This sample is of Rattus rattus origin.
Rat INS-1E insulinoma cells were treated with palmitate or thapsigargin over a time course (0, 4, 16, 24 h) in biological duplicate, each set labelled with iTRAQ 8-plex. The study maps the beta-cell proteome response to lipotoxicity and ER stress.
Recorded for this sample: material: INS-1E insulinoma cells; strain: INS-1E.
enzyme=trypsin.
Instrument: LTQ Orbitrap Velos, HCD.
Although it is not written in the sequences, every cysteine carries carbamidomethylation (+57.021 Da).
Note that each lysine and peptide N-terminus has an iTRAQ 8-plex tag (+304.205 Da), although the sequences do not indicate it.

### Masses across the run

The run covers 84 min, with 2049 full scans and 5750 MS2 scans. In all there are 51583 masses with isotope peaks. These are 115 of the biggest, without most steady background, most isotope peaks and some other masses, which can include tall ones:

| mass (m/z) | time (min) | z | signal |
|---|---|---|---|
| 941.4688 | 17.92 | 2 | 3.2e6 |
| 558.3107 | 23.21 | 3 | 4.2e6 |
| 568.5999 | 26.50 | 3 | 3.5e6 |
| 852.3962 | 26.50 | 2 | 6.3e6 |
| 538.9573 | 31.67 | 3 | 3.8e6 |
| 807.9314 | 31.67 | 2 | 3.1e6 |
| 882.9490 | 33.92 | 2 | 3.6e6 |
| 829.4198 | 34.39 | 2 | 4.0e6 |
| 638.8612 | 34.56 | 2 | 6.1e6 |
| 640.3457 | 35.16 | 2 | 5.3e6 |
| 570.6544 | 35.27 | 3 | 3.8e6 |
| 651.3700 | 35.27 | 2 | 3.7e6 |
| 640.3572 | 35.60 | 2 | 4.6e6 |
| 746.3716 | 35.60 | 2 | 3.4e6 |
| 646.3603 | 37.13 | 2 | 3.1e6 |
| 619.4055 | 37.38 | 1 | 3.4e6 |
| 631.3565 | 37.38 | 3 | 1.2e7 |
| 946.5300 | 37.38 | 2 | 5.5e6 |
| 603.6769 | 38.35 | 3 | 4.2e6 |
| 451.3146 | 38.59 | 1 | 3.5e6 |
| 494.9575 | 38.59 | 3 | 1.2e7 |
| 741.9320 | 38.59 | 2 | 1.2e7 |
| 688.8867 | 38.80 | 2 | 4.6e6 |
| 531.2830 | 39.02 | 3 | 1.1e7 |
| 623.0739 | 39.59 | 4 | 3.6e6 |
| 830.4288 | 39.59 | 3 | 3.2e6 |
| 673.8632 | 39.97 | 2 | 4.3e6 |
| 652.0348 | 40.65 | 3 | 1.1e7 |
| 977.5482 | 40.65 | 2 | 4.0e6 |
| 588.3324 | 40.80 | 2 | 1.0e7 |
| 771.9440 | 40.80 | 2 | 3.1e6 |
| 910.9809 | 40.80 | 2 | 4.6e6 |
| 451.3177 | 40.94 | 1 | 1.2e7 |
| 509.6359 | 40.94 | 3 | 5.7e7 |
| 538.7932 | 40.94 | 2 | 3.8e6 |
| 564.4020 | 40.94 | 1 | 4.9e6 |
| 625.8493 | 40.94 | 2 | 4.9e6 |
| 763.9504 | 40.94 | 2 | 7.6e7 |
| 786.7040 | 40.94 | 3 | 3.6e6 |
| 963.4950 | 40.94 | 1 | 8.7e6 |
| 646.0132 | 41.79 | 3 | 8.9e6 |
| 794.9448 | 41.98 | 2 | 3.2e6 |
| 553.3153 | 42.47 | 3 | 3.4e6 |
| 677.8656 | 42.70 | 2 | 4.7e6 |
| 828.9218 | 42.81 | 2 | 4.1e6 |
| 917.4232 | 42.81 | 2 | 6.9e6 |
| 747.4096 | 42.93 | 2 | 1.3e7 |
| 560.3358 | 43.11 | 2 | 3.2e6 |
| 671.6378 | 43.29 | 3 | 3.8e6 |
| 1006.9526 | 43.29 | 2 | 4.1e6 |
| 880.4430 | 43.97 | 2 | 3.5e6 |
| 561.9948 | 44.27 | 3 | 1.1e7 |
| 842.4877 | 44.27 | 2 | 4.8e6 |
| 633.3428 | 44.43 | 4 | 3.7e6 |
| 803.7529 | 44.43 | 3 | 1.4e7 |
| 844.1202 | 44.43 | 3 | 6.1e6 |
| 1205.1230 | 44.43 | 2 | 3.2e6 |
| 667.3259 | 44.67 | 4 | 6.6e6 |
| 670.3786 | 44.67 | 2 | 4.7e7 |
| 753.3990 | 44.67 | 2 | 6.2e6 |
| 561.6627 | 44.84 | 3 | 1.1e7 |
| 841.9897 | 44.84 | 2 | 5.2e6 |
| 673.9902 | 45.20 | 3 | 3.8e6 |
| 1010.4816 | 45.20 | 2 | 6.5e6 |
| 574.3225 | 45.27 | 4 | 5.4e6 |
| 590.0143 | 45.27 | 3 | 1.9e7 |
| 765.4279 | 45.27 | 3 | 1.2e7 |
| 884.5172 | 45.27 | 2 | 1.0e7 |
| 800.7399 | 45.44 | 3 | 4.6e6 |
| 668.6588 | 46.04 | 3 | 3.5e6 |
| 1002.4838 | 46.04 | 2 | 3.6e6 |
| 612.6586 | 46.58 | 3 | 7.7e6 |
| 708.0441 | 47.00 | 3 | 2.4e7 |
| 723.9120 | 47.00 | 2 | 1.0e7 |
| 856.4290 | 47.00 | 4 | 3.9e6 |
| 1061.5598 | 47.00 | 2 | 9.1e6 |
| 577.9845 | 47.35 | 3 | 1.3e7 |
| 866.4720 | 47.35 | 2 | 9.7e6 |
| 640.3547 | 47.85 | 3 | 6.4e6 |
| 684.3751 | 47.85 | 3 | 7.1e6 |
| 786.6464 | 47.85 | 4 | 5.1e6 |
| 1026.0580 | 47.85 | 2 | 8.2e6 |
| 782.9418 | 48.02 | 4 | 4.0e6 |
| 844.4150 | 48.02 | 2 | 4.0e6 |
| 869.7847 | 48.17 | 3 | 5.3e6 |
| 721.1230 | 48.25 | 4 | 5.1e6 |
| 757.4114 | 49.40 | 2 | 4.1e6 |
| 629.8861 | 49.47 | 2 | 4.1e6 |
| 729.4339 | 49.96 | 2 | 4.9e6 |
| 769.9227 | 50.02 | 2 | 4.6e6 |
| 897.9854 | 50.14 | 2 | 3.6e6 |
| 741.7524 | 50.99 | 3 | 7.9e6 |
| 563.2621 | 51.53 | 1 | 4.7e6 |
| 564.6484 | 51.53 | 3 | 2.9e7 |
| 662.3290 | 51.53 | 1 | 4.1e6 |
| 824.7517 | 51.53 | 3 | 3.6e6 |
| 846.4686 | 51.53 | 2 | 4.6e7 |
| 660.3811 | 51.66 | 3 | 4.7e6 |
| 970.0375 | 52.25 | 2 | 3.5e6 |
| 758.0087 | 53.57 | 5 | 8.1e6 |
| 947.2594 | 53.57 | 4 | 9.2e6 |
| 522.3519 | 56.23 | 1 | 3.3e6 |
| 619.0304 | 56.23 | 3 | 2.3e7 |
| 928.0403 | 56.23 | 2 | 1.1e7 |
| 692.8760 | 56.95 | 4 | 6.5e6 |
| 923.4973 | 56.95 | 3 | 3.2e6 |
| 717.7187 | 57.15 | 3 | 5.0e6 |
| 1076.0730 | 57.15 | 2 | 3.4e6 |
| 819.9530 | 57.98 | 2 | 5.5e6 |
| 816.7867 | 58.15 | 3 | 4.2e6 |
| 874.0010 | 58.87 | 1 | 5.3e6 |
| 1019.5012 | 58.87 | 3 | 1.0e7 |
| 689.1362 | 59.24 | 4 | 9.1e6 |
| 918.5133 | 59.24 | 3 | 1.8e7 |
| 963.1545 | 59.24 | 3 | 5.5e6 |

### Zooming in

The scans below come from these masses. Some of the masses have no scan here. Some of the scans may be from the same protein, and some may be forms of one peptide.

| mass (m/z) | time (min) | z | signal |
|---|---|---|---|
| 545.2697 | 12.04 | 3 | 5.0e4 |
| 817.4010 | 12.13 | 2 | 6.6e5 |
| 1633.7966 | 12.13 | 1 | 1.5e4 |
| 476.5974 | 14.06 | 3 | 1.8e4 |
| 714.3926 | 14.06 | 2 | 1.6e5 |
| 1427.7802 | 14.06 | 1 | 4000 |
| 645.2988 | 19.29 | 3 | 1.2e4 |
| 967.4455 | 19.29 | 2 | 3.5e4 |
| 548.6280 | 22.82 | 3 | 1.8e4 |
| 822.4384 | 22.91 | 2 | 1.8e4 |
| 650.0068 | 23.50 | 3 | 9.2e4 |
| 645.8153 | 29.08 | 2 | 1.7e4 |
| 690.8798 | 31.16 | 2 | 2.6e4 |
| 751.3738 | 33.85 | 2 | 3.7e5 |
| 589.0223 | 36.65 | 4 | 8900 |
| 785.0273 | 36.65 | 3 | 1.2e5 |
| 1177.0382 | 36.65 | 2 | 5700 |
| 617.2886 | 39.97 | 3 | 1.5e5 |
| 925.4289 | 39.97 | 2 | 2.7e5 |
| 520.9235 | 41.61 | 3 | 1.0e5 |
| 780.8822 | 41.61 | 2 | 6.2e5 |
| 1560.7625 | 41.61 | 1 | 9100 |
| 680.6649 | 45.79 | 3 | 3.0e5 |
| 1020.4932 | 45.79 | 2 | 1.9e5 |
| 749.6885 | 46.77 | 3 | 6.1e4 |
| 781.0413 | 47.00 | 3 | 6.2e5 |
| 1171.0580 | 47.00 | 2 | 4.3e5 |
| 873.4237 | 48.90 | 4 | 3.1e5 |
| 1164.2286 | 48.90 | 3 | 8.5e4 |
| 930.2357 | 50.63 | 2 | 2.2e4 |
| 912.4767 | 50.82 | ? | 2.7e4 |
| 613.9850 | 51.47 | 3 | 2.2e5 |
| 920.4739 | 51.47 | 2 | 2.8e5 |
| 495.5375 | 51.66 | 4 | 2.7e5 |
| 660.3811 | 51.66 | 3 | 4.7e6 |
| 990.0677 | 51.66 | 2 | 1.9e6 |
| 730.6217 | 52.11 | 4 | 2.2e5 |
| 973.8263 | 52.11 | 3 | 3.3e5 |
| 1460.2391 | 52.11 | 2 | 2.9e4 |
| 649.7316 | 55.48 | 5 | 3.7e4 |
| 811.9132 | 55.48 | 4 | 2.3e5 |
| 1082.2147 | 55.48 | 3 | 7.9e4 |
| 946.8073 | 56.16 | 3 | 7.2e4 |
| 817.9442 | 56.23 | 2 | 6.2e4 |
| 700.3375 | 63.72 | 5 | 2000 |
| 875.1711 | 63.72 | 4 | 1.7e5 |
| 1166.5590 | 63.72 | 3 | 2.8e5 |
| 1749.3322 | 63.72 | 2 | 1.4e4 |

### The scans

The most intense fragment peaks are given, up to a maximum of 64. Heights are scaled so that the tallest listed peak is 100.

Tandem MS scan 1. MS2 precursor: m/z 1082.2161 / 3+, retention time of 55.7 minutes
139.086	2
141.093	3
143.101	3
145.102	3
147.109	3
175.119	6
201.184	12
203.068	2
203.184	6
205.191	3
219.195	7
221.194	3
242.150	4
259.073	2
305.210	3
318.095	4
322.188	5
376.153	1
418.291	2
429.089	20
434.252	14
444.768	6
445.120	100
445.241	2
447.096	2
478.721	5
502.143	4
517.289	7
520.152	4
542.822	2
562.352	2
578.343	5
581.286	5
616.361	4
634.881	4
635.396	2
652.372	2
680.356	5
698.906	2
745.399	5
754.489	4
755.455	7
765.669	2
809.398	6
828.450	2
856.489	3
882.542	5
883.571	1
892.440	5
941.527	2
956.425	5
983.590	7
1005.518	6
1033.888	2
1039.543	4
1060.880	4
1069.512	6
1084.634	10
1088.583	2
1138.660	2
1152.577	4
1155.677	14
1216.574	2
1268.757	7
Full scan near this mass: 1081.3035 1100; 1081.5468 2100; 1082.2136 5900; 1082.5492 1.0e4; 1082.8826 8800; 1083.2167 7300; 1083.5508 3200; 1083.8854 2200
Top candidate: EM[+15.9949]VEM[+15.9949]LFSDDSDLQLATTQKFR (prob. 99%)
Protein: Importin subunit alpha (Kpna6, Q3KR98, Rattus norvegicus)
Peak assignments: [(175.119, "y1"), (305.210, "whole tag"), (318.095, "internal-SDD"), (322.188, "y2"), (376.153, "internal-M[+15.9949]VE"), (434.252, "b1"), (517.289, "b2-64"), (542.822, "y6^2"), (578.343, "y7^2"), (581.286, "b2"), (616.361, "b3-64"), (634.881, "y8^2"), (652.372, "a3"), (680.356, "b3"), (698.906, "y9^2"), (745.399, "b4-64"), (754.489, "y3"), (755.455, "y10^2"), (809.398, "b4"), (856.489, "y12^2"), (882.542, "y4"), (892.440, "b5-64"), (956.425, "b5"), (983.590, "y5"), (1005.518, "b6-64"), (1060.880, "p-64^3"), (1069.512, "b6"), (1084.634, "y6"), (1138.660, "y7-17"), (1152.577, "b7-64"), (1155.677, "y7"), (1216.574, "b7"), (1268.757, "y8")]

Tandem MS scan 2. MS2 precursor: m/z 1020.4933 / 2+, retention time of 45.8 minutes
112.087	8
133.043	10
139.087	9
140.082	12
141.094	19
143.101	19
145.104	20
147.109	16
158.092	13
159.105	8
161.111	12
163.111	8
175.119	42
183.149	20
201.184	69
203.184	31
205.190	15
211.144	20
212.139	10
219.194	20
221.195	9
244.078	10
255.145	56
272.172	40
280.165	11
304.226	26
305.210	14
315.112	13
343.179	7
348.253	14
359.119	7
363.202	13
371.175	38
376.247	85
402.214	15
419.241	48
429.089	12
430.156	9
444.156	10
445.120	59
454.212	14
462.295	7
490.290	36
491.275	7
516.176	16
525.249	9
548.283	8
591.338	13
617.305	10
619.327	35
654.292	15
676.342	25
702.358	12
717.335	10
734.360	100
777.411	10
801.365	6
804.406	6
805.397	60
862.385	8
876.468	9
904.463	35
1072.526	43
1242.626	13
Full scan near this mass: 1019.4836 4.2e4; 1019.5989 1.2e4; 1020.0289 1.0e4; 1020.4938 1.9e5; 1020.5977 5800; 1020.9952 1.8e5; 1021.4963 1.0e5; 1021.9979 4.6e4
Top candidate: ANEDAVPLCM[+15.9949]AEFPR (prob. 99%)
Protein: Alpha-ketoglutarate-dependent dioxygenase FTO (Fto, Q2A121, Rattus norvegicus)
Peak assignments: [(112.087, "imm R-17"), (133.043, "imm C(cam)"), (158.092, "y1-17"), (175.119, "y1"), (183.149, "internal-PL-28"), (211.144, "internal-PL"), (255.145, "y2-17"), (272.172, "y2"), (305.210, "whole tag"), (348.253, "a1"), (359.119, "internal-NED"), (371.175, "internal-PLC"), (376.247, "b1"), (402.214, "y3-17"), (419.241, "y3"), (430.156, "internal-NEDA"), (462.295, "a2"), (490.290, "b2"), (548.283, "y4"), (591.338, "a3"), (619.327, "b3"), (702.358, "y6-64"), (717.335, "b4-17"), (734.360, "b4"), (777.411, "a5"), (805.397, "b5"), (862.385, "y7-64"), (876.468, "a6"), (904.463, "b6"), (1072.526, "y9-64"), (1242.626, "y11-64")]

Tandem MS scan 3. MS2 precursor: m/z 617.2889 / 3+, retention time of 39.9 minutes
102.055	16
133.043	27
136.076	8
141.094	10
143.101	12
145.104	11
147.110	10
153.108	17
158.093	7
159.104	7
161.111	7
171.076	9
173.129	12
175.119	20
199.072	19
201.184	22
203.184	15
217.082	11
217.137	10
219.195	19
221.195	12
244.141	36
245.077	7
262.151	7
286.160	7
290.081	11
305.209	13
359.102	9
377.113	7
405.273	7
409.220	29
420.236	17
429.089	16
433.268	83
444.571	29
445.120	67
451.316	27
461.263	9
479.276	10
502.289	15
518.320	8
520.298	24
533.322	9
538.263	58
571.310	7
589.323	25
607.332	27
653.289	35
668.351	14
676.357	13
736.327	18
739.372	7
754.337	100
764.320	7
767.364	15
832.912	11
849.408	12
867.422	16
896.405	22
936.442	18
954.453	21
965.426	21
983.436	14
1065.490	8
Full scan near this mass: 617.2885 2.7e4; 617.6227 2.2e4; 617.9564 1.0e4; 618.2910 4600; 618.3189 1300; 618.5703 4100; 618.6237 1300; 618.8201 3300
Top candidate: QSSCESITDEFSR (prob. 99%)
Protein: A-kinase anchor protein SPHKAP (Sphkap, P0C6C0, Rattus norvegicus)
Peak assignments: [(102.055, "imm E"), (133.043, "imm C(cam)"), (158.093, "y1-17"), (175.119, "y1"), (199.072, "internal-ES-18"), (217.082, "internal-ES"), (244.141, "y2-18"), (245.077, "internal-DE"), (262.151, "y2"), (290.081, "internal-CE"), (305.209, "whole tag"), (359.102, "internal-SCE-18"), (377.113, "internal-SCE"), (405.273, "a1"), (409.220, "y3"), (433.268, "b1"), (502.289, "b2-18"), (520.298, "b2"), (538.263, "y4"), (589.323, "b3-18"), (607.332, "b3"), (653.289, "y5"), (736.327, "y6-18"), (739.372, "a4"), (754.337, "y6"), (767.364, "b4"), (849.408, "y7-18"), (867.422, "y7"), (896.405, "b5"), (936.442, "y8-18"), (954.453, "y8"), (965.426, "b6-18"), (983.436, "b6"), (1065.490, "y9-18")]

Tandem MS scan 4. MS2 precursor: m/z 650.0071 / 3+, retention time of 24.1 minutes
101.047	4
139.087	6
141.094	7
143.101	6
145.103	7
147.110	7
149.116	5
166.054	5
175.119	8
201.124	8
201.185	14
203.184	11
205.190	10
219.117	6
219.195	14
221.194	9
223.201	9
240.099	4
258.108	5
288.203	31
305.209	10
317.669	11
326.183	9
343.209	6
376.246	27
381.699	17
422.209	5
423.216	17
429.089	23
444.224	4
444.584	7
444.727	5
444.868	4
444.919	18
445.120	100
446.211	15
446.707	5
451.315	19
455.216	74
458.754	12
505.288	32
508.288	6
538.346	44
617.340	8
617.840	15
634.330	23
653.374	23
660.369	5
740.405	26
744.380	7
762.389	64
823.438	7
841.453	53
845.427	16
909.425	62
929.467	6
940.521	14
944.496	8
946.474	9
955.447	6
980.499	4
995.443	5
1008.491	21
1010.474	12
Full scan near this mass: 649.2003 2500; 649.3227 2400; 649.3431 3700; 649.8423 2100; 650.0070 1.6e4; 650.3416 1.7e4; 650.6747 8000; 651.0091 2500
Top candidate: none found

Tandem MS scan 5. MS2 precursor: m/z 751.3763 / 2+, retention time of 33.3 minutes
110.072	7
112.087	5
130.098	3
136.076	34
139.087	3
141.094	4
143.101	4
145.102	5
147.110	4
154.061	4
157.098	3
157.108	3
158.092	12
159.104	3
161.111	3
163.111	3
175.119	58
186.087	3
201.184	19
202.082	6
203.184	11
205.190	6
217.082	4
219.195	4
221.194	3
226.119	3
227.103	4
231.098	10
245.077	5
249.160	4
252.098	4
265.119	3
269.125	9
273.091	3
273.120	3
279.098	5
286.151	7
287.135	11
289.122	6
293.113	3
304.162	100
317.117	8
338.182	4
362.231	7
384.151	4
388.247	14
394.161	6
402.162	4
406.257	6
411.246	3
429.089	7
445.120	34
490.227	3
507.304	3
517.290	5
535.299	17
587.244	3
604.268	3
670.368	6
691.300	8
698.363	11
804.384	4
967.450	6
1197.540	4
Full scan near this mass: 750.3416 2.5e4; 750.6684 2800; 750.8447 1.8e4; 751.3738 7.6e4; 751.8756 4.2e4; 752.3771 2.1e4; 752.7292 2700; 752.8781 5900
Top candidate: TEYLSNADER (prob. 99%)
Protein: Cytoplasmic dynein 1 heavy chain 1 (Dync1h1, P38650, Rattus norvegicus)
Peak assignments: [(112.087, "imm R-17"), (136.076, "imm Y"), (157.108, "y1-18"), (158.092, "y1-17"), (175.119, "y1"), (186.087, "internal-NA"), (202.082, "internal-SN"), (217.082, "internal-DE-28"), (245.077, "internal-DE"), (265.119, "internal-EY-28"), (273.120, "internal-SNA"), (286.151, "y2-18"), (287.135, "y2-17"), (293.113, "internal-EY"), (304.162, "y2"), (402.162, "y3-17"), (406.257, "b1"), (490.227, "y4"), (507.304, "a2"), (517.290, "b2-18"), (535.299, "b2"), (587.244, "y5-17"), (604.268, "y5"), (670.368, "a3"), (691.300, "y6"), (698.363, "b3"), (804.384, "y7"), (967.450, "y8")]

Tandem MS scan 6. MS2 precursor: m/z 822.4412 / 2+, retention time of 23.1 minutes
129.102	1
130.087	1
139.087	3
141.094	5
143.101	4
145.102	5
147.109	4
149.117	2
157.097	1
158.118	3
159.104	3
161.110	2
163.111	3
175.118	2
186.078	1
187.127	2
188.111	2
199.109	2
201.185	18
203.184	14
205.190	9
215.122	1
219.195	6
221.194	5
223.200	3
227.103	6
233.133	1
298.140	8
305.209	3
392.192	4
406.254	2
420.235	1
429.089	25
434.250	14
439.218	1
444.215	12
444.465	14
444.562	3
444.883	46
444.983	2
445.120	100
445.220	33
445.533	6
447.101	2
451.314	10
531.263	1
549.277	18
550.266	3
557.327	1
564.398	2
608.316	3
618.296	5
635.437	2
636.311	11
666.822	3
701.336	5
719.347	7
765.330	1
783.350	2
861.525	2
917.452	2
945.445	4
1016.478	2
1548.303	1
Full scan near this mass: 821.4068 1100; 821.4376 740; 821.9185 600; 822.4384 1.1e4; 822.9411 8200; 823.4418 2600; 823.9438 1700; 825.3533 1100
Top candidate: EDSM[+15.9949]PEALK (prob. 99%)
Protein: FERM, ARHGEF and pleckstrin domain-containing protein 1 (Farp1, F1LYQ8, Rattus norvegicus)
Peak assignments: [(305.209, "whole tag"), (406.254, "a1"), (434.250, "b1"), (451.314, "y1"), (531.263, "b2-18"), (549.277, "b2"), (564.398, "y2"), (608.316, "a3"), (618.296, "b3-18"), (635.437, "y3"), (636.311, "b3"), (719.347, "b4-64"), (765.330, "b4-18"), (783.350, "b4"), (861.525, "y5"), (945.445, "b6-64"), (1016.478, "b7-64")]

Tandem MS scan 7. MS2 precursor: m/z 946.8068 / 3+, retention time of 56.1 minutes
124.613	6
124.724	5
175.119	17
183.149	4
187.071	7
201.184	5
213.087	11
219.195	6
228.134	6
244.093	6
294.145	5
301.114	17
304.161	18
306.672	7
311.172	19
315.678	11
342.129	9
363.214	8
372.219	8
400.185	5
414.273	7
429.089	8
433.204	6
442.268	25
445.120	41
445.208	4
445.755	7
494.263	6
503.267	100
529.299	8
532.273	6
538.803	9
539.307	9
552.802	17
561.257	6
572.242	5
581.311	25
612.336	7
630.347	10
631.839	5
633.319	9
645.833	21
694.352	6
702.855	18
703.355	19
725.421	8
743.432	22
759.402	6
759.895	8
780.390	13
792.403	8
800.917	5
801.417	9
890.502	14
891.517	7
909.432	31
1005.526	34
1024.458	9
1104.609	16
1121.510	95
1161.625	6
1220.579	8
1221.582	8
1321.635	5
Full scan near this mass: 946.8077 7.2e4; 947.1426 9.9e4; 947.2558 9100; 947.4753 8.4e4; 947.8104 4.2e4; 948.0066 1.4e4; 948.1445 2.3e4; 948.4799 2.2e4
Top candidate: HSTIFDVGENLTVPDEFTVEER (prob. 99%)
Protein: Mitochondrial adenyl nucleotide antiporter SLC25A25 (Slc25a25, Q8K3P6, Rattus norvegicus)
Peak assignments: [(175.119, "y1"), (187.071, "internal-GE"), (213.087, "internal-PD"), (228.134, "internal-NL"), (244.093, "internal-EN"), (301.114, "internal-GEN"), (304.161, "y2"), (306.672, "b3-18^2"), (315.678, "b3^2"), (342.129, "internal-PDE"), (363.214, "b4-18^2"), (372.219, "b4^2"), (400.185, "internal-VGEN"), (414.273, "a1"), (433.204, "y3"), (442.268, "b1"), (445.755, "b5^2"), (494.263, "b6-18^2"), (503.267, "b6^2"), (529.299, "b2"), (532.273, "y4"), (552.802, "b7^2"), (561.257, "y9^2"), (581.311, "b8^2"), (612.336, "b3-18"), (630.347, "b3"), (633.319, "y5"), (645.833, "b9^2"), (694.352, "b10-17^2"), (702.855, "b10^2"), (703.355, "b10^2 iso1"), (725.421, "b4-18"), (743.432, "b4"), (759.402, "b11^2"), (759.895, "b11^2 iso1"), (780.390, "y6"), (800.917, "b12-18^2"), (801.417, "b12-17^2"), (890.502, "b5"), (891.517, "b5 iso1"), (909.432, "y7"), (1005.526, "b6"), (1024.458, "y8"), (1104.609, "b7"), (1121.510, "y9"), (1161.625, "b8"), (1220.579, "y10"), (1221.582, "y10 iso1"), (1321.635, "y11")]

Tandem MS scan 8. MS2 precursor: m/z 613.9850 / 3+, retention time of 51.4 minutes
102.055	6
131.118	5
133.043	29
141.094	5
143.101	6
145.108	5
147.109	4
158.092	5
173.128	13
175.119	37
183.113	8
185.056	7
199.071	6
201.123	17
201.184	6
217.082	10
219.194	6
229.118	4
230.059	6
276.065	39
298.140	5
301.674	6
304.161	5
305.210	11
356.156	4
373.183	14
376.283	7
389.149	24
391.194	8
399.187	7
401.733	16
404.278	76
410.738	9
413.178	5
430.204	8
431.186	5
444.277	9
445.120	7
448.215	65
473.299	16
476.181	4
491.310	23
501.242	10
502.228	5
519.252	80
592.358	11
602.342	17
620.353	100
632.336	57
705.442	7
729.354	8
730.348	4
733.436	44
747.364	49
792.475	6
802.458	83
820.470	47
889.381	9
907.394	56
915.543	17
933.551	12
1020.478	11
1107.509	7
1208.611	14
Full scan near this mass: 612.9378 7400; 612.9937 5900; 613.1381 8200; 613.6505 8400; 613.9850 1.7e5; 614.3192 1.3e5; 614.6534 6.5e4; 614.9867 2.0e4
Top candidate: VSELSLCDLAGSER (prob. 99%)
Protein: Kinesin family member 20B (Kif20b, A0A8I6AFD4, Rattus norvegicus)
Peak assignments: [(102.055, "imm E"), (133.043, "imm C(cam)"), (158.092, "y1-17"), (173.128, "internal-LS-28"), (175.119, "y1"), (183.113, "internal-LS-18"), (199.071, "internal-SE-18"), (201.123, "internal-LS"), (217.082, "internal-SE"), (229.118, "internal-DL"), (276.065, "internal-CD"), (304.161, "y2"), (305.210, "whole tag"), (373.183, "y3-18"), (376.283, "a1"), (389.149, "internal-LCD"), (391.194, "y3"), (404.278, "b1"), (430.204, "y4-18"), (431.186, "y4-17"), (448.215, "y4"), (473.299, "b2-18"), (476.181, "internal-SLCD"), (491.310, "b2"), (501.242, "y5-18"), (502.228, "y5-17"), (519.252, "y5"), (592.358, "a3"), (602.342, "b3-18"), (620.353, "b3"), (632.336, "y6"), (705.442, "a4"), (729.354, "y7-18"), (730.348, "y7-18 iso1"), (733.436, "b4"), (747.364, "y7"), (792.475, "a5"), (802.458, "b5-18"), (820.470, "b5"), (889.381, "y8-18"), (907.394, "y8"), (915.543, "b6-18"), (933.551, "b6"), (1020.478, "y9"), (1107.509, "y10"), (1208.611, "b8")]

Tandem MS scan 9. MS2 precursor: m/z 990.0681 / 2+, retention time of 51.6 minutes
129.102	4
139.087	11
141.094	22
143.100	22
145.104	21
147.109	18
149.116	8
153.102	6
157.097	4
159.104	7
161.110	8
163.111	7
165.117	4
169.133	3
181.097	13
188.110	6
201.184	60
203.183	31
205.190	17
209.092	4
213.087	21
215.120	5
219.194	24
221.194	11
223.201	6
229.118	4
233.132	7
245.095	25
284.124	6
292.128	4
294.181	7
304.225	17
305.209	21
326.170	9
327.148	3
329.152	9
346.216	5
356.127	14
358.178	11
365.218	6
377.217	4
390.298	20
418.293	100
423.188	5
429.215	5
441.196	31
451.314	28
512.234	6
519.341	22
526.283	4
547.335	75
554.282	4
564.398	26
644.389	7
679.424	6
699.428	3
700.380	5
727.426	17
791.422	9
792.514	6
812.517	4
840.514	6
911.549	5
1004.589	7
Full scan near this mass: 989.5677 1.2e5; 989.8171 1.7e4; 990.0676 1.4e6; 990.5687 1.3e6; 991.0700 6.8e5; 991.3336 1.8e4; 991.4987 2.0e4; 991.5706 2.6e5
Top candidate: LEPM[+15.9949]IAPDLDLK (prob. 99%)
Protein: SEC23-interacting protein (Sec23ip, A6IA18, Rattus norvegicus)
Peak assignments: [(284.124, "internal-APD"), (305.209, "whole tag"), (326.170, "internal-PDL"), (358.178, "internal-PM[+15.9949]I"), (390.298, "a1"), (418.293, "b1"), (429.215, "internal-PM[+15.9949]IA"), (441.196, "internal-PDLD"), (451.314, "y1"), (519.341, "a2"), (547.335, "b2"), (554.282, "internal-PDLDL"), (564.398, "y2"), (644.389, "b3"), (679.424, "y3"), (727.426, "b4-64"), (791.422, "b4"), (792.514, "y4"), (840.514, "b5-64"), (911.549, "b6-64"), (1004.589, "y6")]

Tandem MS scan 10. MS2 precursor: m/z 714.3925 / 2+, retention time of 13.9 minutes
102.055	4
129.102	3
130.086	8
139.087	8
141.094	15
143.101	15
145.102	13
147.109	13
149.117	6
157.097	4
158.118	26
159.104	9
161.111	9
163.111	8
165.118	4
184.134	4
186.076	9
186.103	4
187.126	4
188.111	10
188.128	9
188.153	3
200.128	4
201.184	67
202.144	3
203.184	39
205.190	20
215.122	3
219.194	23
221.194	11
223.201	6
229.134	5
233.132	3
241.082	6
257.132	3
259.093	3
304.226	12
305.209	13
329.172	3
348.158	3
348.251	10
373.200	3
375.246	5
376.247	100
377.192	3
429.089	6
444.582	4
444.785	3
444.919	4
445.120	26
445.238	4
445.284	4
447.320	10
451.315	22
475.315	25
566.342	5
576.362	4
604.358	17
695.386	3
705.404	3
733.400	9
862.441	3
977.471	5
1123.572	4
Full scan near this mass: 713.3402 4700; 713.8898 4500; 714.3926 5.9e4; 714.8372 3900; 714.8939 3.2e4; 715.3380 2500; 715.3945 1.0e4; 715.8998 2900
Top candidate: AVEEEDK (prob. 99%)
Protein: Proteasome (Prosome, macropain) 26S subunit, non-ATPase, 14 (Psmd14, A0A0G2JZJ1, Rattus norvegicus)
Peak assignments: [(102.055, "imm E"), (305.209, "whole tag"), (348.251, "a1"), (376.247, "b1"), (447.320, "a2"), (451.315, "y1"), (475.315, "b2"), (566.342, "y2"), (576.362, "a3"), (604.358, "b3"), (695.386, "y3"), (705.404, "a4"), (733.400, "b4"), (862.441, "b5"), (977.471, "b6")]

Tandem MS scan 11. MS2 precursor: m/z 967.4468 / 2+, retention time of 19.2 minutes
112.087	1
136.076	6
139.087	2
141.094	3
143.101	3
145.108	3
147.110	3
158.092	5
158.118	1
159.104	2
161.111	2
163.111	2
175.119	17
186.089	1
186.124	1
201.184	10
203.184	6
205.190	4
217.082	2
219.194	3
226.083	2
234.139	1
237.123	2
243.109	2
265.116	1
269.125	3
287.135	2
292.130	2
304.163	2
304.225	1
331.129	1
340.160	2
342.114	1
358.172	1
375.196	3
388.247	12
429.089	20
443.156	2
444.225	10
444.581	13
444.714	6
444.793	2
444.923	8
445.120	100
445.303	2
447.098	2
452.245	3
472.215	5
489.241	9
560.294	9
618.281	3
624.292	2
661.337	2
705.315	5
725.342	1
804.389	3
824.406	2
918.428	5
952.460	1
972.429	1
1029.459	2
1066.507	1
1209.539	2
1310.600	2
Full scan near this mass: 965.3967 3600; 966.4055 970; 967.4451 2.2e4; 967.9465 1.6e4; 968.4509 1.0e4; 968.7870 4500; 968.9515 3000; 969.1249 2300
Top candidate: M[+15.9949]GDTYQNVSENAER (prob. 99%)
Protein: E3 ubiquitin-protein ligase TRIM21 (Trim21, D4ACF2, Rattus norvegicus)
Peak assignments: [(112.087, "imm R-17"), (136.076, "imm Y"), (158.092, "y1-17"), (175.119, "y1"), (287.135, "y2-17"), (304.163, "y2"), (331.129, "internal-SEN"), (358.172, "y3-17"), (375.196, "y3"), (452.245, "b1"), (472.215, "y4-17"), (489.241, "y4"), (560.294, "b3-64"), (618.281, "y5"), (624.292, "b3"), (661.337, "b4-64"), (705.315, "y6"), (725.342, "b4"), (804.389, "y7"), (824.406, "b5-64"), (918.428, "y8"), (952.460, "b6-64"), (1029.459, "y9-17"), (1066.507, "b7-64"), (1209.539, "y10"), (1310.600, "y11")]

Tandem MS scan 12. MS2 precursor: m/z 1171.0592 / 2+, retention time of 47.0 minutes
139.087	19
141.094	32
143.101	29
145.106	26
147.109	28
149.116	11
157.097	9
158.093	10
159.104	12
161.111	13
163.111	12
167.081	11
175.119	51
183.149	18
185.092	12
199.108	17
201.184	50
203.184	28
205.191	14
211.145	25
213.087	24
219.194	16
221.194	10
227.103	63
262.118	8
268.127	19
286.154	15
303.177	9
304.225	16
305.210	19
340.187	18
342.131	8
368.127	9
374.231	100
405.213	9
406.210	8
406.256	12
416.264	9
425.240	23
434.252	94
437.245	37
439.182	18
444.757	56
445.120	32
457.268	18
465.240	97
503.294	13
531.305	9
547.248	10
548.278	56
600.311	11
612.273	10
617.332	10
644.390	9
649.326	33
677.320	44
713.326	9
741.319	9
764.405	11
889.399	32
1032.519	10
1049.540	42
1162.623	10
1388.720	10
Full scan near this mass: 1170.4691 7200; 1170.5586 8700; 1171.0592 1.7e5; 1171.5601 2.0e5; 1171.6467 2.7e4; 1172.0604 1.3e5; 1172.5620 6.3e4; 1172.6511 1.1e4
Top candidate: CM[+15.9949]EPDPEIPSTFNSLQR (prob. 99%)
Protein: ADP-ribosylhydrolase ARH3 (Adprs, F7FP45, Rattus norvegicus)
Peak assignments: [(158.093, "y1-17"), (175.119, "y1"), (286.154, "y2-17"), (303.177, "y2"), (305.210, "whole tag"), (340.187, "internal-PEI"), (342.131, "internal-EPD"), (416.264, "y3"), (437.245, "a1"), (439.182, "internal-EPDP"), (465.240, "b1"), (503.294, "y4"), (547.248, "internal-PSTFN"), (548.278, "b2-64"), (600.311, "y5-17"), (612.273, "b2"), (617.332, "y5"), (649.326, "internal-PDPEIP"), (677.320, "b3-64"), (713.326, "a3"), (741.319, "b3"), (764.405, "y6"), (889.399, "b5-64"), (1032.519, "y9-17"), (1049.540, "y9"), (1162.623, "y10"), (1388.720, "y12")]

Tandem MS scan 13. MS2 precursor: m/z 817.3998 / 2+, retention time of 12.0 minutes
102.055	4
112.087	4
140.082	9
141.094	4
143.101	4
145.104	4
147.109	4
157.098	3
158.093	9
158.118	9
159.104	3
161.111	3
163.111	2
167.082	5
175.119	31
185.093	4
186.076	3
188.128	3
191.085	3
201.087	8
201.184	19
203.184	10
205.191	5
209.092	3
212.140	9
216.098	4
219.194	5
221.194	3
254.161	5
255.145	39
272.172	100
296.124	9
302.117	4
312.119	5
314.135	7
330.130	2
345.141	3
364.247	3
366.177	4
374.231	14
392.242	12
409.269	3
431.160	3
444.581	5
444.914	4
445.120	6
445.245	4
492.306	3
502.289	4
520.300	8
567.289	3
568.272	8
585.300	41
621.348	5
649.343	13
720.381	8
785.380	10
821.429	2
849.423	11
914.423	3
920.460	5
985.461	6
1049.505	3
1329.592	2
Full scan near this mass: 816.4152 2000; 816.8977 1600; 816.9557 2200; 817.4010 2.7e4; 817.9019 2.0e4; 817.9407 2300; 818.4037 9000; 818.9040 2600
Top candidate: SQEAEAEPSEPR (prob. 99%)
Protein: Mannosidase beta like (Manbal, A0A8I5ZL12, Rattus norvegicus)
Peak assignments: [(102.055, "imm E"), (112.087, "imm R-17"), (157.098, "internal-PS-28"), (158.093, "y1-17"), (167.082, "internal-PS-18"), (175.119, "y1"), (185.093, "internal-PS"), (201.087, "internal-EA"), (254.161, "y2-18"), (255.145, "y2-17"), (272.172, "y2"), (296.124, "internal-EPS-18"), (312.119, "internal-EAE-18"), (314.135, "internal-EPS"), (330.130, "internal-EAE"), (364.247, "a1"), (392.242, "b1"), (492.306, "a2"), (502.289, "b2-18"), (520.300, "b2"), (567.289, "y5-18"), (568.272, "y5-17"), (585.300, "y5"), (621.348, "a3"), (649.343, "b3"), (720.381, "b4"), (785.380, "y7"), (821.429, "a5"), (849.423, "b5"), (914.423, "y8"), (920.460, "b6"), (985.461, "y9"), (1049.505, "b7")]

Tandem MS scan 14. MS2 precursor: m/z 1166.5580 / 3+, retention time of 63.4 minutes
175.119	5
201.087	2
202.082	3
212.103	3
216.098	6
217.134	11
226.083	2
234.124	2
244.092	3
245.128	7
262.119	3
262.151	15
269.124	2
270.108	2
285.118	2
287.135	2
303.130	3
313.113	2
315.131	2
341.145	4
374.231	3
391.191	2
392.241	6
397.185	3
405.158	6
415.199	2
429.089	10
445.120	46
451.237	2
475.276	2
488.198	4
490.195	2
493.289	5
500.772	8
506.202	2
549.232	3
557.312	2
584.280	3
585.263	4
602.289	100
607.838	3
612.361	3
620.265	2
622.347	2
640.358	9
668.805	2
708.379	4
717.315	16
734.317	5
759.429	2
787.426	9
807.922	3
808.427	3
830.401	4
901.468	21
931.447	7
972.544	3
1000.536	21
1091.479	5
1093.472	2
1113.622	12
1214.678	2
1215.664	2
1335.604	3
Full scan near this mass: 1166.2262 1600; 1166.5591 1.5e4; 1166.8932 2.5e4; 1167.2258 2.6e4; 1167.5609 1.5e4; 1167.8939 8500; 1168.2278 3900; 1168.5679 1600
Top candidate: STFFNVLTNSQASAENFPFCTIDPNESR (prob. 99%)
Protein: Obg-like ATPase 1 (Ola1, A0JPJ7, Rattus norvegicus)
Peak assignments: [(175.119, "y1"), (201.087, "internal-AE"), (202.082, "internal-NS"), (212.103, "internal-PN"), (216.098, "internal-TN"), (226.083, "internal-EN-18"), (234.124, "internal-FN-28"), (244.092, "internal-EN"), (245.128, "y2-17"), (262.119, "internal-FN"), (262.151, "y2"), (269.124, "internal-SQA-18"), (285.118, "internal-TNS-18"), (287.135, "internal-SQA"), (303.130, "internal-TNS"), (315.131, "internal-AEN"), (341.145, "internal-PNE"), (391.191, "y3"), (392.241, "b1"), (405.158, "internal-PFC"), (475.276, "b2-18"), (490.195, "internal-CTID"), (493.289, "b2"), (506.202, "internal-PFCT"), (584.280, "y5-18"), (585.263, "y5-17"), (602.289, "y5"), (612.361, "a3"), (622.347, "b3-18"), (640.358, "b3"), (717.315, "y6"), (734.317, "internal-PFCTID"), (759.429, "a4"), (787.426, "b4"), (830.401, "y7"), (901.468, "b5"), (931.447, "y8"), (972.544, "a6"), (1000.536, "b6"), (1091.479, "y9"), (1113.622, "b7"), (1214.678, "b8"), (1215.664, "b8 iso1"), (1335.604, "y11")]

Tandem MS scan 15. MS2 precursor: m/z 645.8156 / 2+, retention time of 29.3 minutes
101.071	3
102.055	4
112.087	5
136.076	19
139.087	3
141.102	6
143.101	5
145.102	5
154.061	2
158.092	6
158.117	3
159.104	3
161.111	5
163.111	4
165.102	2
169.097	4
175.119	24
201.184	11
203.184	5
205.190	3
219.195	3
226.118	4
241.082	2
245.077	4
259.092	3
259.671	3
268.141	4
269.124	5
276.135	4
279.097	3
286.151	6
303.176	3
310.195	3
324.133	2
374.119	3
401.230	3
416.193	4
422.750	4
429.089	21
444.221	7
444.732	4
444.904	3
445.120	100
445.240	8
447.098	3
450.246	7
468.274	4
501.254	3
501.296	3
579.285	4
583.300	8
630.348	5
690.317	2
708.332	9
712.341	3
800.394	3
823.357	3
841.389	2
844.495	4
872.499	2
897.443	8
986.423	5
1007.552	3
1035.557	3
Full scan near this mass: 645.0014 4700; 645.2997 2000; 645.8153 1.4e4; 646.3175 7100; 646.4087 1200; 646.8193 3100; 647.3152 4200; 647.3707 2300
Top candidate: YDEEFQR (prob. 99%)
Protein: Exportin-2 (Cse1l, A0ABK0L107, Rattus norvegicus)
Peak assignments: [(101.071, "imm Q"), (102.055, "imm E"), (112.087, "imm R-17"), (136.076, "imm Y"), (158.092, "y1-17"), (175.119, "y1"), (286.151, "y2-17"), (303.176, "y2"), (374.119, "internal-DEE"), (450.246, "y3"), (468.274, "b1"), (579.285, "y4"), (583.300, "b2"), (690.317, "y5-18"), (708.332, "y5"), (712.341, "b3"), (823.357, "y6"), (841.389, "b4")]

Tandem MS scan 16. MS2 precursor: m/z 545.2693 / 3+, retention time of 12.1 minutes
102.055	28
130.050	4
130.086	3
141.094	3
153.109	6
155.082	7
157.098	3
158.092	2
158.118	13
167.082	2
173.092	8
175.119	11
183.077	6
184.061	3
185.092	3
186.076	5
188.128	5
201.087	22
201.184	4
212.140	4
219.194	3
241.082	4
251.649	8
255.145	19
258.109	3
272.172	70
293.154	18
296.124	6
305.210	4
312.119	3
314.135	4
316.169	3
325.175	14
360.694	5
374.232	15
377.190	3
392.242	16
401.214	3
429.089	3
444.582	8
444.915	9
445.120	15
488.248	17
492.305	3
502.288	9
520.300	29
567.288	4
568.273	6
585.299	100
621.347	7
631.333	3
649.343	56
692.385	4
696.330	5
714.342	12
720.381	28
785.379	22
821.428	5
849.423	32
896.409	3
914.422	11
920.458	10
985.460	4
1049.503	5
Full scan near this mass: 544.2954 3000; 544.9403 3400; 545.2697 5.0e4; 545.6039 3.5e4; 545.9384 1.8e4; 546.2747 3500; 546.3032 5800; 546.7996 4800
The same neutral mass as scan 13, in a different charge state and at about the same time. The peaks in common include that scan's b6, b7, y1, y2, y5, y7, y8 and y9.
Top candidate: SQEAEAEPSEPR (prob. 99%)
Protein: Mannosidase beta like (Manbal, A0A8I5ZL12, Rattus norvegicus)
Peak assignments: [(102.055, "imm E"), (157.098, "internal-PS-28"), (158.092, "y1-17"), (167.082, "internal-PS-18"), (173.092, "internal-EA-28"), (175.119, "y1"), (183.077, "internal-EA-18"), (185.092, "internal-PS"), (201.087, "internal-EA"), (255.145, "y2-17"), (258.109, "internal-QE"), (272.172, "y2"), (293.154, "y5^2"), (296.124, "internal-EPS-18"), (305.210, "whole tag"), (314.135, "internal-EPS"), (392.242, "b1"), (401.214, "y3"), (488.248, "y4"), (492.305, "a2"), (502.288, "b2-18"), (520.300, "b2"), (567.288, "y5-18"), (568.273, "y5-17"), (585.299, "y5"), (621.347, "a3"), (631.333, "b3-18"), (649.343, "b3"), (692.385, "a4"), (696.330, "y6-18"), (714.342, "y6"), (720.381, "b4"), (785.379, "y7"), (821.428, "a5"), (849.423, "b5"), (896.409, "y8-18"), (914.422, "y8"), (920.458, "b6"), (985.460, "y9"), (1049.503, "b7")]

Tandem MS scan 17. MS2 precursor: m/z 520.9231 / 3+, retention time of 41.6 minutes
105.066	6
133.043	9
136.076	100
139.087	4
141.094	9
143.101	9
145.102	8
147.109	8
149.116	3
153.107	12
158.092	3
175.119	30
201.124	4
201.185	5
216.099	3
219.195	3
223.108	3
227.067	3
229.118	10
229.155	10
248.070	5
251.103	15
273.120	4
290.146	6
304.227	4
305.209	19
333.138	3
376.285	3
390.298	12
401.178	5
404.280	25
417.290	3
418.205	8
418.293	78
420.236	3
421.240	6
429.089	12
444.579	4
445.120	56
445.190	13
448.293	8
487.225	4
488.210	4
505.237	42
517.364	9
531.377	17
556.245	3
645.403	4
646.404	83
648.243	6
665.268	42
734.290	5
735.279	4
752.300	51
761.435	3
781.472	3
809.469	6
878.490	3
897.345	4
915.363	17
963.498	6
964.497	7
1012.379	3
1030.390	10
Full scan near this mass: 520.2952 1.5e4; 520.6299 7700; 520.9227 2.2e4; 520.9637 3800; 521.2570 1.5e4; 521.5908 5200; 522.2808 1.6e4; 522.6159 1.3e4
Top candidate: ILDYSCSQDR (prob. 99%)
Protein: ubiquitinyl hydrolase 1 (Usp9x, A0A0G2K2C7, Rattus norvegicus)
Peak assignments: [(133.043, "imm C(cam)"), (136.076, "imm Y"), (158.092, "y1-17"), (175.119, "y1"), (201.124, "internal-LD-28"), (216.099, "internal-SQ"), (223.108, "internal-YS-28"), (229.118, "internal-LD"), (248.070, "internal-SC"), (251.103, "internal-YS"), (273.120, "y2-17"), (290.146, "y2"), (305.209, "whole tag"), (333.138, "y5^2"), (390.298, "a1"), (401.178, "y3-17"), (418.205, "y3"), (418.293, "b1"), (487.225, "y4-18"), (488.210, "y4-17"), (505.237, "y4"), (531.377, "b2"), (646.404, "b3"), (648.243, "y5-17"), (665.268, "y5"), (734.290, "y6-18"), (735.279, "y6-17"), (752.300, "y6"), (781.472, "a4"), (809.469, "b4"), (878.490, "b5-18"), (897.345, "y7-18"), (915.363, "y7"), (1012.379, "y8-18"), (1030.390, "y8")]

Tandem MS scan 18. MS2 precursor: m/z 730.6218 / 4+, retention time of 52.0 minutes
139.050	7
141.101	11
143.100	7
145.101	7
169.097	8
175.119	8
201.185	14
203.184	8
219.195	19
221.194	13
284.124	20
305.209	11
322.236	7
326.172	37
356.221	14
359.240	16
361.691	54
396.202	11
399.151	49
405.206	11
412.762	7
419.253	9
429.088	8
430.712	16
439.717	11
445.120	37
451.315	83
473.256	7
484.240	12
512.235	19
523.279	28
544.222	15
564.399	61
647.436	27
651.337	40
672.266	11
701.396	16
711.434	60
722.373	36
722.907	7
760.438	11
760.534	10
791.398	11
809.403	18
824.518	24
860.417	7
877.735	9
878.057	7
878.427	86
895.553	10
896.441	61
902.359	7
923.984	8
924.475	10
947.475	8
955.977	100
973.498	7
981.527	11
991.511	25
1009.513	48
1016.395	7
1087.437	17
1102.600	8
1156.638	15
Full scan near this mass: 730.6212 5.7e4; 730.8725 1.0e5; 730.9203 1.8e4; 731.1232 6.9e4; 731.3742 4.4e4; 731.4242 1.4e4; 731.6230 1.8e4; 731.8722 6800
Top candidate: W[+31.9898]QASSLPADDLCTENAIM[+15.9949]LK (prob. 90%)
Protein: Cytoplasmic dynein 1 heavy chain 1 (Dync1h1, P38650, Rattus norvegicus)
Peak assignments: [(141.101, "internal-PA-28"), (169.097, "internal-PA"), (284.124, "internal-PAD"), (305.209, "whole tag"), (356.221, "y3^2"), (399.151, "internal-PADD"), (412.762, "y4^2"), (451.315, "y1"), (512.235, "internal-PADDL"), (523.279, "b1"), (564.399, "y2"), (647.436, "y3-64"), (651.337, "b2"), (672.266, "internal-PADDLC"), (711.434, "y3"), (722.373, "b3"), (791.398, "b4-18"), (809.403, "b4"), (824.518, "y4"), (878.427, "b5-18"), (895.553, "y5"), (896.441, "b5"), (923.984, "y14-64^2"), (924.475, "y14-64^2 iso1"), (955.977, "y14^2"), (981.527, "a6"), (991.511, "b6-18"), (1009.513, "b6")]

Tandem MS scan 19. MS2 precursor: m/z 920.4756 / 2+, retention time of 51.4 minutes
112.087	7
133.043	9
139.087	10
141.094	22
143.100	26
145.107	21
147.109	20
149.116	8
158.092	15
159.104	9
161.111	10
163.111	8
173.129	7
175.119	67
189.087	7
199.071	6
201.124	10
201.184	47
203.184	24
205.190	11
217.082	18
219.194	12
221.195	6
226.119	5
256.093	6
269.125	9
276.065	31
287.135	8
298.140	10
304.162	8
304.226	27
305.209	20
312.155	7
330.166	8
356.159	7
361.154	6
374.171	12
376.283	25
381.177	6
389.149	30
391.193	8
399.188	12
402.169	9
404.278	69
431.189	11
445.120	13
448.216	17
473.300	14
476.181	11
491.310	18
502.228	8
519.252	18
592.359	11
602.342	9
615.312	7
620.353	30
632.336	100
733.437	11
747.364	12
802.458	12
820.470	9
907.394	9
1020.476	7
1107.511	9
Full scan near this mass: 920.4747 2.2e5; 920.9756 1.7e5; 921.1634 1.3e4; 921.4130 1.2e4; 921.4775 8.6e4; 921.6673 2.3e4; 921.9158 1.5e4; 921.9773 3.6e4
Same neutral mass as scan 8, in a different charge state and at about the same time. The peaks in common include scan 8's y3, y4, y5, y6, y7, y8, y9 and y10.
Top candidate: VSELSLCDLAGSER (prob. 99%)
Protein: Kinesin family member 20B (Kif20b, A0A8I6AFD4, Rattus norvegicus)
Peak assignments: [(112.087, "imm R-17"), (133.043, "imm C(cam)"), (158.092, "y1-17"), (173.129, "internal-LS-28"), (175.119, "y1"), (189.087, "internal-SE-28"), (199.071, "internal-SE-18"), (201.124, "internal-LS"), (217.082, "internal-SE"), (276.065, "internal-CD"), (287.135, "y2-17"), (304.162, "y2"), (305.209, "whole tag"), (312.155, "internal-SEL-18"), (330.166, "internal-SEL"), (361.154, "internal-SLC"), (376.283, "a1"), (389.149, "internal-LCD"), (391.193, "y3"), (404.278, "b1"), (431.189, "y4-17"), (448.216, "y4"), (473.300, "b2-18"), (476.181, "internal-SLCD"), (491.310, "b2"), (502.228, "y5-17"), (519.252, "y5"), (592.359, "a3"), (602.342, "b3-18"), (615.312, "y6-17"), (620.353, "b3"), (632.336, "y6"), (733.437, "b4"), (747.364, "y7"), (802.458, "b5-18"), (820.470, "b5"), (907.394, "y8"), (1020.476, "y9"), (1107.511, "y10")]

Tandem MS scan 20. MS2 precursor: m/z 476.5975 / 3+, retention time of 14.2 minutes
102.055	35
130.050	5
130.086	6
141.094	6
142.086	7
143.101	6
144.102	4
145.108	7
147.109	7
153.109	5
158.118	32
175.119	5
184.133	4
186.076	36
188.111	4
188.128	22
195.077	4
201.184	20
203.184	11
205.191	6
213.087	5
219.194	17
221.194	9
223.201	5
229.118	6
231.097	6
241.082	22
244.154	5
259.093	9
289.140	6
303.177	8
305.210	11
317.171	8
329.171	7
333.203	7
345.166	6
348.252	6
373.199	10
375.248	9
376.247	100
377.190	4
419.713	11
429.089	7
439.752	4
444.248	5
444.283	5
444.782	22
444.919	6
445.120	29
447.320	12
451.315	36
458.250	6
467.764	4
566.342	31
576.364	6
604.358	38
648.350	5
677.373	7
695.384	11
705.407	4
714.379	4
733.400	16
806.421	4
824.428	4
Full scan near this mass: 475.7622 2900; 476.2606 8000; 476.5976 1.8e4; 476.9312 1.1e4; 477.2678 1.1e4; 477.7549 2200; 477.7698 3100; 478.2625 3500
The same neutral mass as scan 10, in a different charge state and at about the same time. Shared peaks include that scan's b1, b3, b4, y1, y2 and y3.
Top candidate: AVEEEDK (prob. 99%)
Protein: Proteasome (Prosome, macropain) 26S subunit, non-ATPase, 14 (Psmd14, A0A0G2JZJ1, Rattus norvegicus)
Peak assignments: [(102.055, "imm E"), (305.210, "whole tag"), (348.252, "a1"), (376.247, "b1"), (447.320, "a2"), (451.315, "y1"), (566.342, "y2"), (576.364, "a3"), (604.358, "b3"), (677.373, "y3-18"), (695.384, "y3"), (705.407, "a4"), (733.400, "b4"), (806.421, "y4-18"), (824.428, "y4")]

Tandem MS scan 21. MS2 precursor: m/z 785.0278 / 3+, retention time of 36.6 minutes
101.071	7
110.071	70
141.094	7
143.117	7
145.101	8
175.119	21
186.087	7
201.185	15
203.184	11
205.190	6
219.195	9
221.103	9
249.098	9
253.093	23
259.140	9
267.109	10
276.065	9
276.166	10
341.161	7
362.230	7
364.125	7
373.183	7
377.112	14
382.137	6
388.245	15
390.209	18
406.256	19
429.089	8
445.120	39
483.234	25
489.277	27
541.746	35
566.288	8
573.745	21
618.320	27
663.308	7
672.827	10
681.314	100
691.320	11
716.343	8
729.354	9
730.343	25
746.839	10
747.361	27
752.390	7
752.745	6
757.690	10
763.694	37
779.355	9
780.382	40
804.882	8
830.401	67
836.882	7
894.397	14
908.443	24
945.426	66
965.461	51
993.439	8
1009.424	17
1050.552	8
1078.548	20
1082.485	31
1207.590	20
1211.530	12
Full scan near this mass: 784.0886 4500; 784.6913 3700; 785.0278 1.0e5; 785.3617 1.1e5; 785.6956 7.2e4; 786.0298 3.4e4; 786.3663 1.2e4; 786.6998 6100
Top candidate: TCDVQGLEHDM[+15.9949]EEVNTR (prob. 99%)
Protein: Microtubule-actin cross-linking factor 1 (Macf1, D3ZHV2, Rattus norvegicus)
Peak assignments: [(101.071, "imm Q"), (110.071, "imm H"), (175.119, "y1"), (186.087, "internal-QG"), (249.098, "internal-EH-18"), (253.093, "internal-HD"), (259.140, "y2-17"), (267.109, "internal-EH"), (276.065, "internal-CD"), (276.166, "y2"), (364.125, "internal-EHD-18"), (373.183, "y3-17"), (382.137, "internal-EHD"), (390.209, "y3"), (406.256, "b1"), (489.277, "y4"), (541.746, "y9-64^2"), (566.288, "b2"), (573.745, "y9^2"), (618.320, "y5"), (663.308, "b3-18"), (672.827, "b9^2"), (681.314, "b3"), (729.354, "y6-18"), (730.343, "b10^2"), (747.361, "y6"), (752.390, "a4"), (763.694, "p-64^3"), (779.355, "p-17^3"), (780.382, "b4"), (804.882, "y14-64^2"), (830.401, "y7-64"), (836.882, "y14^2"), (894.397, "y7"), (908.443, "b5"), (945.426, "y8-64"), (965.461, "b6"), (1009.424, "y8"), (1050.552, "a7"), (1078.548, "b7"), (1082.485, "y9-64"), (1207.590, "b8"), (1211.530, "y10-64")]

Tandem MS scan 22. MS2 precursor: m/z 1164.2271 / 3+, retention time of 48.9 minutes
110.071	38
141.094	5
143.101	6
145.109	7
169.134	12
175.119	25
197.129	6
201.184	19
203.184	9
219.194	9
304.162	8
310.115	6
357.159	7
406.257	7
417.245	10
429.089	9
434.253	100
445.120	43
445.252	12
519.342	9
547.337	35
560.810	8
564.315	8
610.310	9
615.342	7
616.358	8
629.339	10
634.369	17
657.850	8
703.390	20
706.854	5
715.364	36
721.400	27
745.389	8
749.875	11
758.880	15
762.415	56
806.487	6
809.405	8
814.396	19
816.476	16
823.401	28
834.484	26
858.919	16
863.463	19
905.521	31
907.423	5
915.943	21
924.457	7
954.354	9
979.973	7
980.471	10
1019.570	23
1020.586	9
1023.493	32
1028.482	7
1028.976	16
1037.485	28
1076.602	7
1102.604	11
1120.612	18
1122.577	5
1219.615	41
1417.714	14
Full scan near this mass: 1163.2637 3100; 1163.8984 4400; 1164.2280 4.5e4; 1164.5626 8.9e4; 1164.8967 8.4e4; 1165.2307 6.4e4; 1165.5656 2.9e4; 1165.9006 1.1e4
Top candidate: EISSIANTHGDSEANQDPTPVCTPTFLER (prob. 99%)
Protein: MKI67 FHA domain-interacting nucleolar phosphoprotein (Nifk, Q5RJM0, Rattus norvegicus)
Peak assignments: [(110.071, "imm H"), (169.134, "internal-PV-28"), (175.119, "y1"), (197.129, "internal-PV"), (304.162, "y2"), (310.115, "internal-HGD"), (357.159, "internal-PVC"), (406.257, "a1"), (417.245, "y3"), (434.253, "b1"), (519.342, "a2"), (547.337, "b2"), (564.315, "y4"), (610.310, "y10^2"), (616.358, "b3-18"), (629.339, "b9^2"), (634.369, "b3"), (657.850, "b10^2"), (703.390, "b4-18"), (706.854, "b11-17^2"), (715.364, "b11^2"), (721.400, "b4"), (745.389, "y6-17"), (749.875, "b12-18^2"), (758.880, "b12^2"), (762.415, "y6"), (806.487, "a5"), (814.396, "b13-18^2"), (816.476, "b5-18"), (823.401, "b13^2"), (834.484, "b5"), (858.919, "b14^2"), (863.463, "y7"), (905.521, "b6"), (907.423, "b15-17^2"), (915.943, "b15^2"), (979.973, "b16^2"), (980.471, "b16^2 iso1"), (1019.570, "b7"), (1020.586, "b7 iso1"), (1023.493, "y8"), (1028.482, "b17-18^2"), (1028.976, "b17-17^2"), (1037.485, "b17^2"), (1102.604, "b8-18"), (1120.612, "b8"), (1219.615, "y10"), (1417.714, "y12")]

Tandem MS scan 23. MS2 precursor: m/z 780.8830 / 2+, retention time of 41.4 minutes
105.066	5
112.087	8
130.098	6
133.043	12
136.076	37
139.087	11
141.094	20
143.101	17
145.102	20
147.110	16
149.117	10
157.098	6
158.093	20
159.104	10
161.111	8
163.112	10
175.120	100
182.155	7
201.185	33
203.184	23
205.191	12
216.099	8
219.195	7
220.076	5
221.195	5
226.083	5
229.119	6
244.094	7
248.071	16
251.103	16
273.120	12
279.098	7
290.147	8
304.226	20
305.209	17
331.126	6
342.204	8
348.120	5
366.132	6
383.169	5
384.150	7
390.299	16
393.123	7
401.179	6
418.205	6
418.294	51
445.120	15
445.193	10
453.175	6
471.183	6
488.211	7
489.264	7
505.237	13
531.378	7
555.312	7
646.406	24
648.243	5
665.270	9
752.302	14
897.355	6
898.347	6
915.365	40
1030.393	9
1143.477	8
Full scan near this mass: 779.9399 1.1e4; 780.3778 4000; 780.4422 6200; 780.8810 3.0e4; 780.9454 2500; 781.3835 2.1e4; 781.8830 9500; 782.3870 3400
Same neutral mass as scan 17, in a different charge state and at about the same time. Recurring here: that scan's y1, y2, y3, y4, y5, y6, y7 and y8.
Top candidate: ILDYSCSQDR (prob. 99%)
Protein: ubiquitinyl hydrolase 1 (Usp9x, A0A0G2K2C7, Rattus norvegicus)
Peak assignments: [(112.087, "imm R-17"), (133.043, "imm C(cam)"), (136.076, "imm Y"), (158.093, "y1-17"), (175.120, "y1"), (216.099, "internal-SQ"), (220.076, "internal-SC-28"), (229.119, "internal-LD"), (244.094, "internal-QD"), (248.071, "internal-SC"), (251.103, "internal-YS"), (273.120, "y2-17"), (279.098, "internal-DY"), (290.147, "y2"), (305.209, "whole tag"), (331.126, "internal-SQD"), (348.120, "internal-DYS-18"), (366.132, "internal-DYS"), (390.299, "a1"), (401.179, "y3-17"), (418.205, "y3"), (418.294, "b1"), (488.211, "y4-17"), (505.237, "y4"), (531.378, "b2"), (646.406, "b3"), (648.243, "y5-17"), (665.270, "y5"), (752.302, "y6"), (897.355, "y7-18"), (898.347, "y7-17"), (915.365, "y7"), (1030.393, "y8"), (1143.477, "y9")]

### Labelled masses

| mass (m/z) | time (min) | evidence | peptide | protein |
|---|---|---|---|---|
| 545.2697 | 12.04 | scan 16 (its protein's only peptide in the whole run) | SQEAEAEPSEPR | Manbal (rests on one peptide) |
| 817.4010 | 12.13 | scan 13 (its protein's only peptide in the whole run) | SQEAEAEPSEPR | Manbal (rests on one peptide) |
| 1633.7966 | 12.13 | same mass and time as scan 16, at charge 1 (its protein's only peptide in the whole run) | SQEAEAEPSEPR | Manbal (rests on one peptide) |
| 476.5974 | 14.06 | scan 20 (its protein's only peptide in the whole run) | AVEEEDK | Psmd14 (rests on one peptide) |
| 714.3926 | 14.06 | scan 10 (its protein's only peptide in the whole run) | AVEEEDK | Psmd14 (rests on one peptide) |
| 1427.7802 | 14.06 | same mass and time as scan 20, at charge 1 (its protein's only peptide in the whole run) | AVEEEDK | Psmd14 (rests on one peptide) |
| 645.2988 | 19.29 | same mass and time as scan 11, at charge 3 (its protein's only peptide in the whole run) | M[+15.9949]GDTYQNVSENAER | Trim21 (rests on one peptide) |
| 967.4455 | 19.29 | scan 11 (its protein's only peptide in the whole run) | M[+15.9949]GDTYQNVSENAER | Trim21 (rests on one peptide) |
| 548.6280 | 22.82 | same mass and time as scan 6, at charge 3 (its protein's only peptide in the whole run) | EDSM[+15.9949]PEALK | Farp1 (rests on one peptide) |
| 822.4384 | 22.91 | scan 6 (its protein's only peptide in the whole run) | EDSM[+15.9949]PEALK | Farp1 (rests on one peptide) |
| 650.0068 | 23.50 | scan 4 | unknown | - |
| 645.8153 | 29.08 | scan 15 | YDEEFQR | Cse1l |
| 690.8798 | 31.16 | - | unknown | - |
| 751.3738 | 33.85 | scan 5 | TEYLSNADER | Dync1h1 |
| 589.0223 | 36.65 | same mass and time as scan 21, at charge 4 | TCDVQGLEHDM[+15.9949]EEVNTR | Macf1 |
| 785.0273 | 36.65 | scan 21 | TCDVQGLEHDM[+15.9949]EEVNTR | Macf1 |
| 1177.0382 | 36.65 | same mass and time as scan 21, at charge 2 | TCDVQGLEHDM[+15.9949]EEVNTR | Macf1 |
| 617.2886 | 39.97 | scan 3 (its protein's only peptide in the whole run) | QSSCESITDEFSR | Sphkap (rests on one peptide) |
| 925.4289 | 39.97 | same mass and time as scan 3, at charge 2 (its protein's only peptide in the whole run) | QSSCESITDEFSR | Sphkap (rests on one peptide) |
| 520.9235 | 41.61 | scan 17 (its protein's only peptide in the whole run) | ILDYSCSQDR | Usp9x (rests on one peptide) |
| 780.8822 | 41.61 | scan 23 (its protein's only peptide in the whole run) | ILDYSCSQDR | Usp9x (rests on one peptide) |
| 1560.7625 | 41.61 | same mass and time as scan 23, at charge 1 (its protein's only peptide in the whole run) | ILDYSCSQDR | Usp9x (rests on one peptide) |
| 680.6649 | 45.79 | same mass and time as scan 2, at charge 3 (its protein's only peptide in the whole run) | ANEDAVPLCM[+15.9949]AEFPR | Fto (rests on one peptide) |
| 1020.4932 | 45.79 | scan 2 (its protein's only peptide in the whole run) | ANEDAVPLCM[+15.9949]AEFPR | Fto (rests on one peptide) |
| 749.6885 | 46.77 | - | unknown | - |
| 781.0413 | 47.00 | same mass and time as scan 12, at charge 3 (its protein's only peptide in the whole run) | CM[+15.9949]EPDPEIPSTFNSLQR | Adprs (rests on one peptide) |
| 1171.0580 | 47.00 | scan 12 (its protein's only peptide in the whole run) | CM[+15.9949]EPDPEIPSTFNSLQR | Adprs (rests on one peptide) |
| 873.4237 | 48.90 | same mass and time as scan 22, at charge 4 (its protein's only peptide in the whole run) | EISSIANTHGDSEANQDPTPVCTPTFLER | Nifk (rests on one peptide) |
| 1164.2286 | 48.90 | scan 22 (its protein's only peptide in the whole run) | EISSIANTHGDSEANQDPTPVCTPTFLER | Nifk (rests on one peptide) |
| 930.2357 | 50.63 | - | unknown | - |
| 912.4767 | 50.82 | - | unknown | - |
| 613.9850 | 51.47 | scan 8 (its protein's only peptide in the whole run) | VSELSLCDLAGSER | Kif20b (rests on one peptide) |
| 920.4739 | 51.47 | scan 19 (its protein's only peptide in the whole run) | VSELSLCDLAGSER | Kif20b (rests on one peptide) |
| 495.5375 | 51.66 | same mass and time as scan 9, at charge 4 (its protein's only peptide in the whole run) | LEPM[+15.9949]IAPDLDLK | Sec23ip (rests on one peptide) |
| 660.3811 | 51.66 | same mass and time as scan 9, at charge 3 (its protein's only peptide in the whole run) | LEPM[+15.9949]IAPDLDLK | Sec23ip (rests on one peptide) |
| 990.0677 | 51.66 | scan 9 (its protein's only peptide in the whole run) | LEPM[+15.9949]IAPDLDLK | Sec23ip (rests on one peptide) |
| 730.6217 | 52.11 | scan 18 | W[+31.9898]QASSLPADDLCTENAIM[+15.9949]LK | Dync1h1 |
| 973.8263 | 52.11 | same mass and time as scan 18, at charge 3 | W[+31.9898]QASSLPADDLCTENAIM[+15.9949]LK | Dync1h1 |
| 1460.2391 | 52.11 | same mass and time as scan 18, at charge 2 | W[+31.9898]QASSLPADDLCTENAIM[+15.9949]LK | Dync1h1 |
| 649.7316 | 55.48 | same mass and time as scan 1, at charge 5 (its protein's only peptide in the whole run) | EM[+15.9949]VEM[+15.9949]LFSDDSDLQLATTQKFR | Kpna6 (rests on one peptide) |
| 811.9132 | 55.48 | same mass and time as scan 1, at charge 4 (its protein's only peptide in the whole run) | EM[+15.9949]VEM[+15.9949]LFSDDSDLQLATTQKFR | Kpna6 (rests on one peptide) |
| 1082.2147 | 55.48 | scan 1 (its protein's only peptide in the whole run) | EM[+15.9949]VEM[+15.9949]LFSDDSDLQLATTQKFR | Kpna6 (rests on one peptide) |
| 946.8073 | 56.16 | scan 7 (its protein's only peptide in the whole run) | HSTIFDVGENLTVPDEFTVEER | Slc25a25 (rests on one peptide) |
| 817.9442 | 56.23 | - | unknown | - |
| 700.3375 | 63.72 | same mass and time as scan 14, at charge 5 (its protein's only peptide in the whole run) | STFFNVLTNSQASAENFPFCTIDPNESR | Ola1 (rests on one peptide) |
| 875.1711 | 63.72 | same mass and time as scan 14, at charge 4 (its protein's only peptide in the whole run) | STFFNVLTNSQASAENFPFCTIDPNESR | Ola1 (rests on one peptide) |
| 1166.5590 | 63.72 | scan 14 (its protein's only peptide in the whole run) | STFFNVLTNSQASAENFPFCTIDPNESR | Ola1 (rests on one peptide) |
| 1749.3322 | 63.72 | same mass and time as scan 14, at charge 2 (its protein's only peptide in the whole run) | STFFNVLTNSQASAENFPFCTIDPNESR | Ola1 (rests on one peptide) |

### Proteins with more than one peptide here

- Scans 5 and 18: 2 peptides of Cytoplasmic dynein 1 heavy chain 1 (Dync1h1, P38650, Rattus norvegicus). These scans cover residues 3548-3557 and 3560-3579 of its 4644 residues.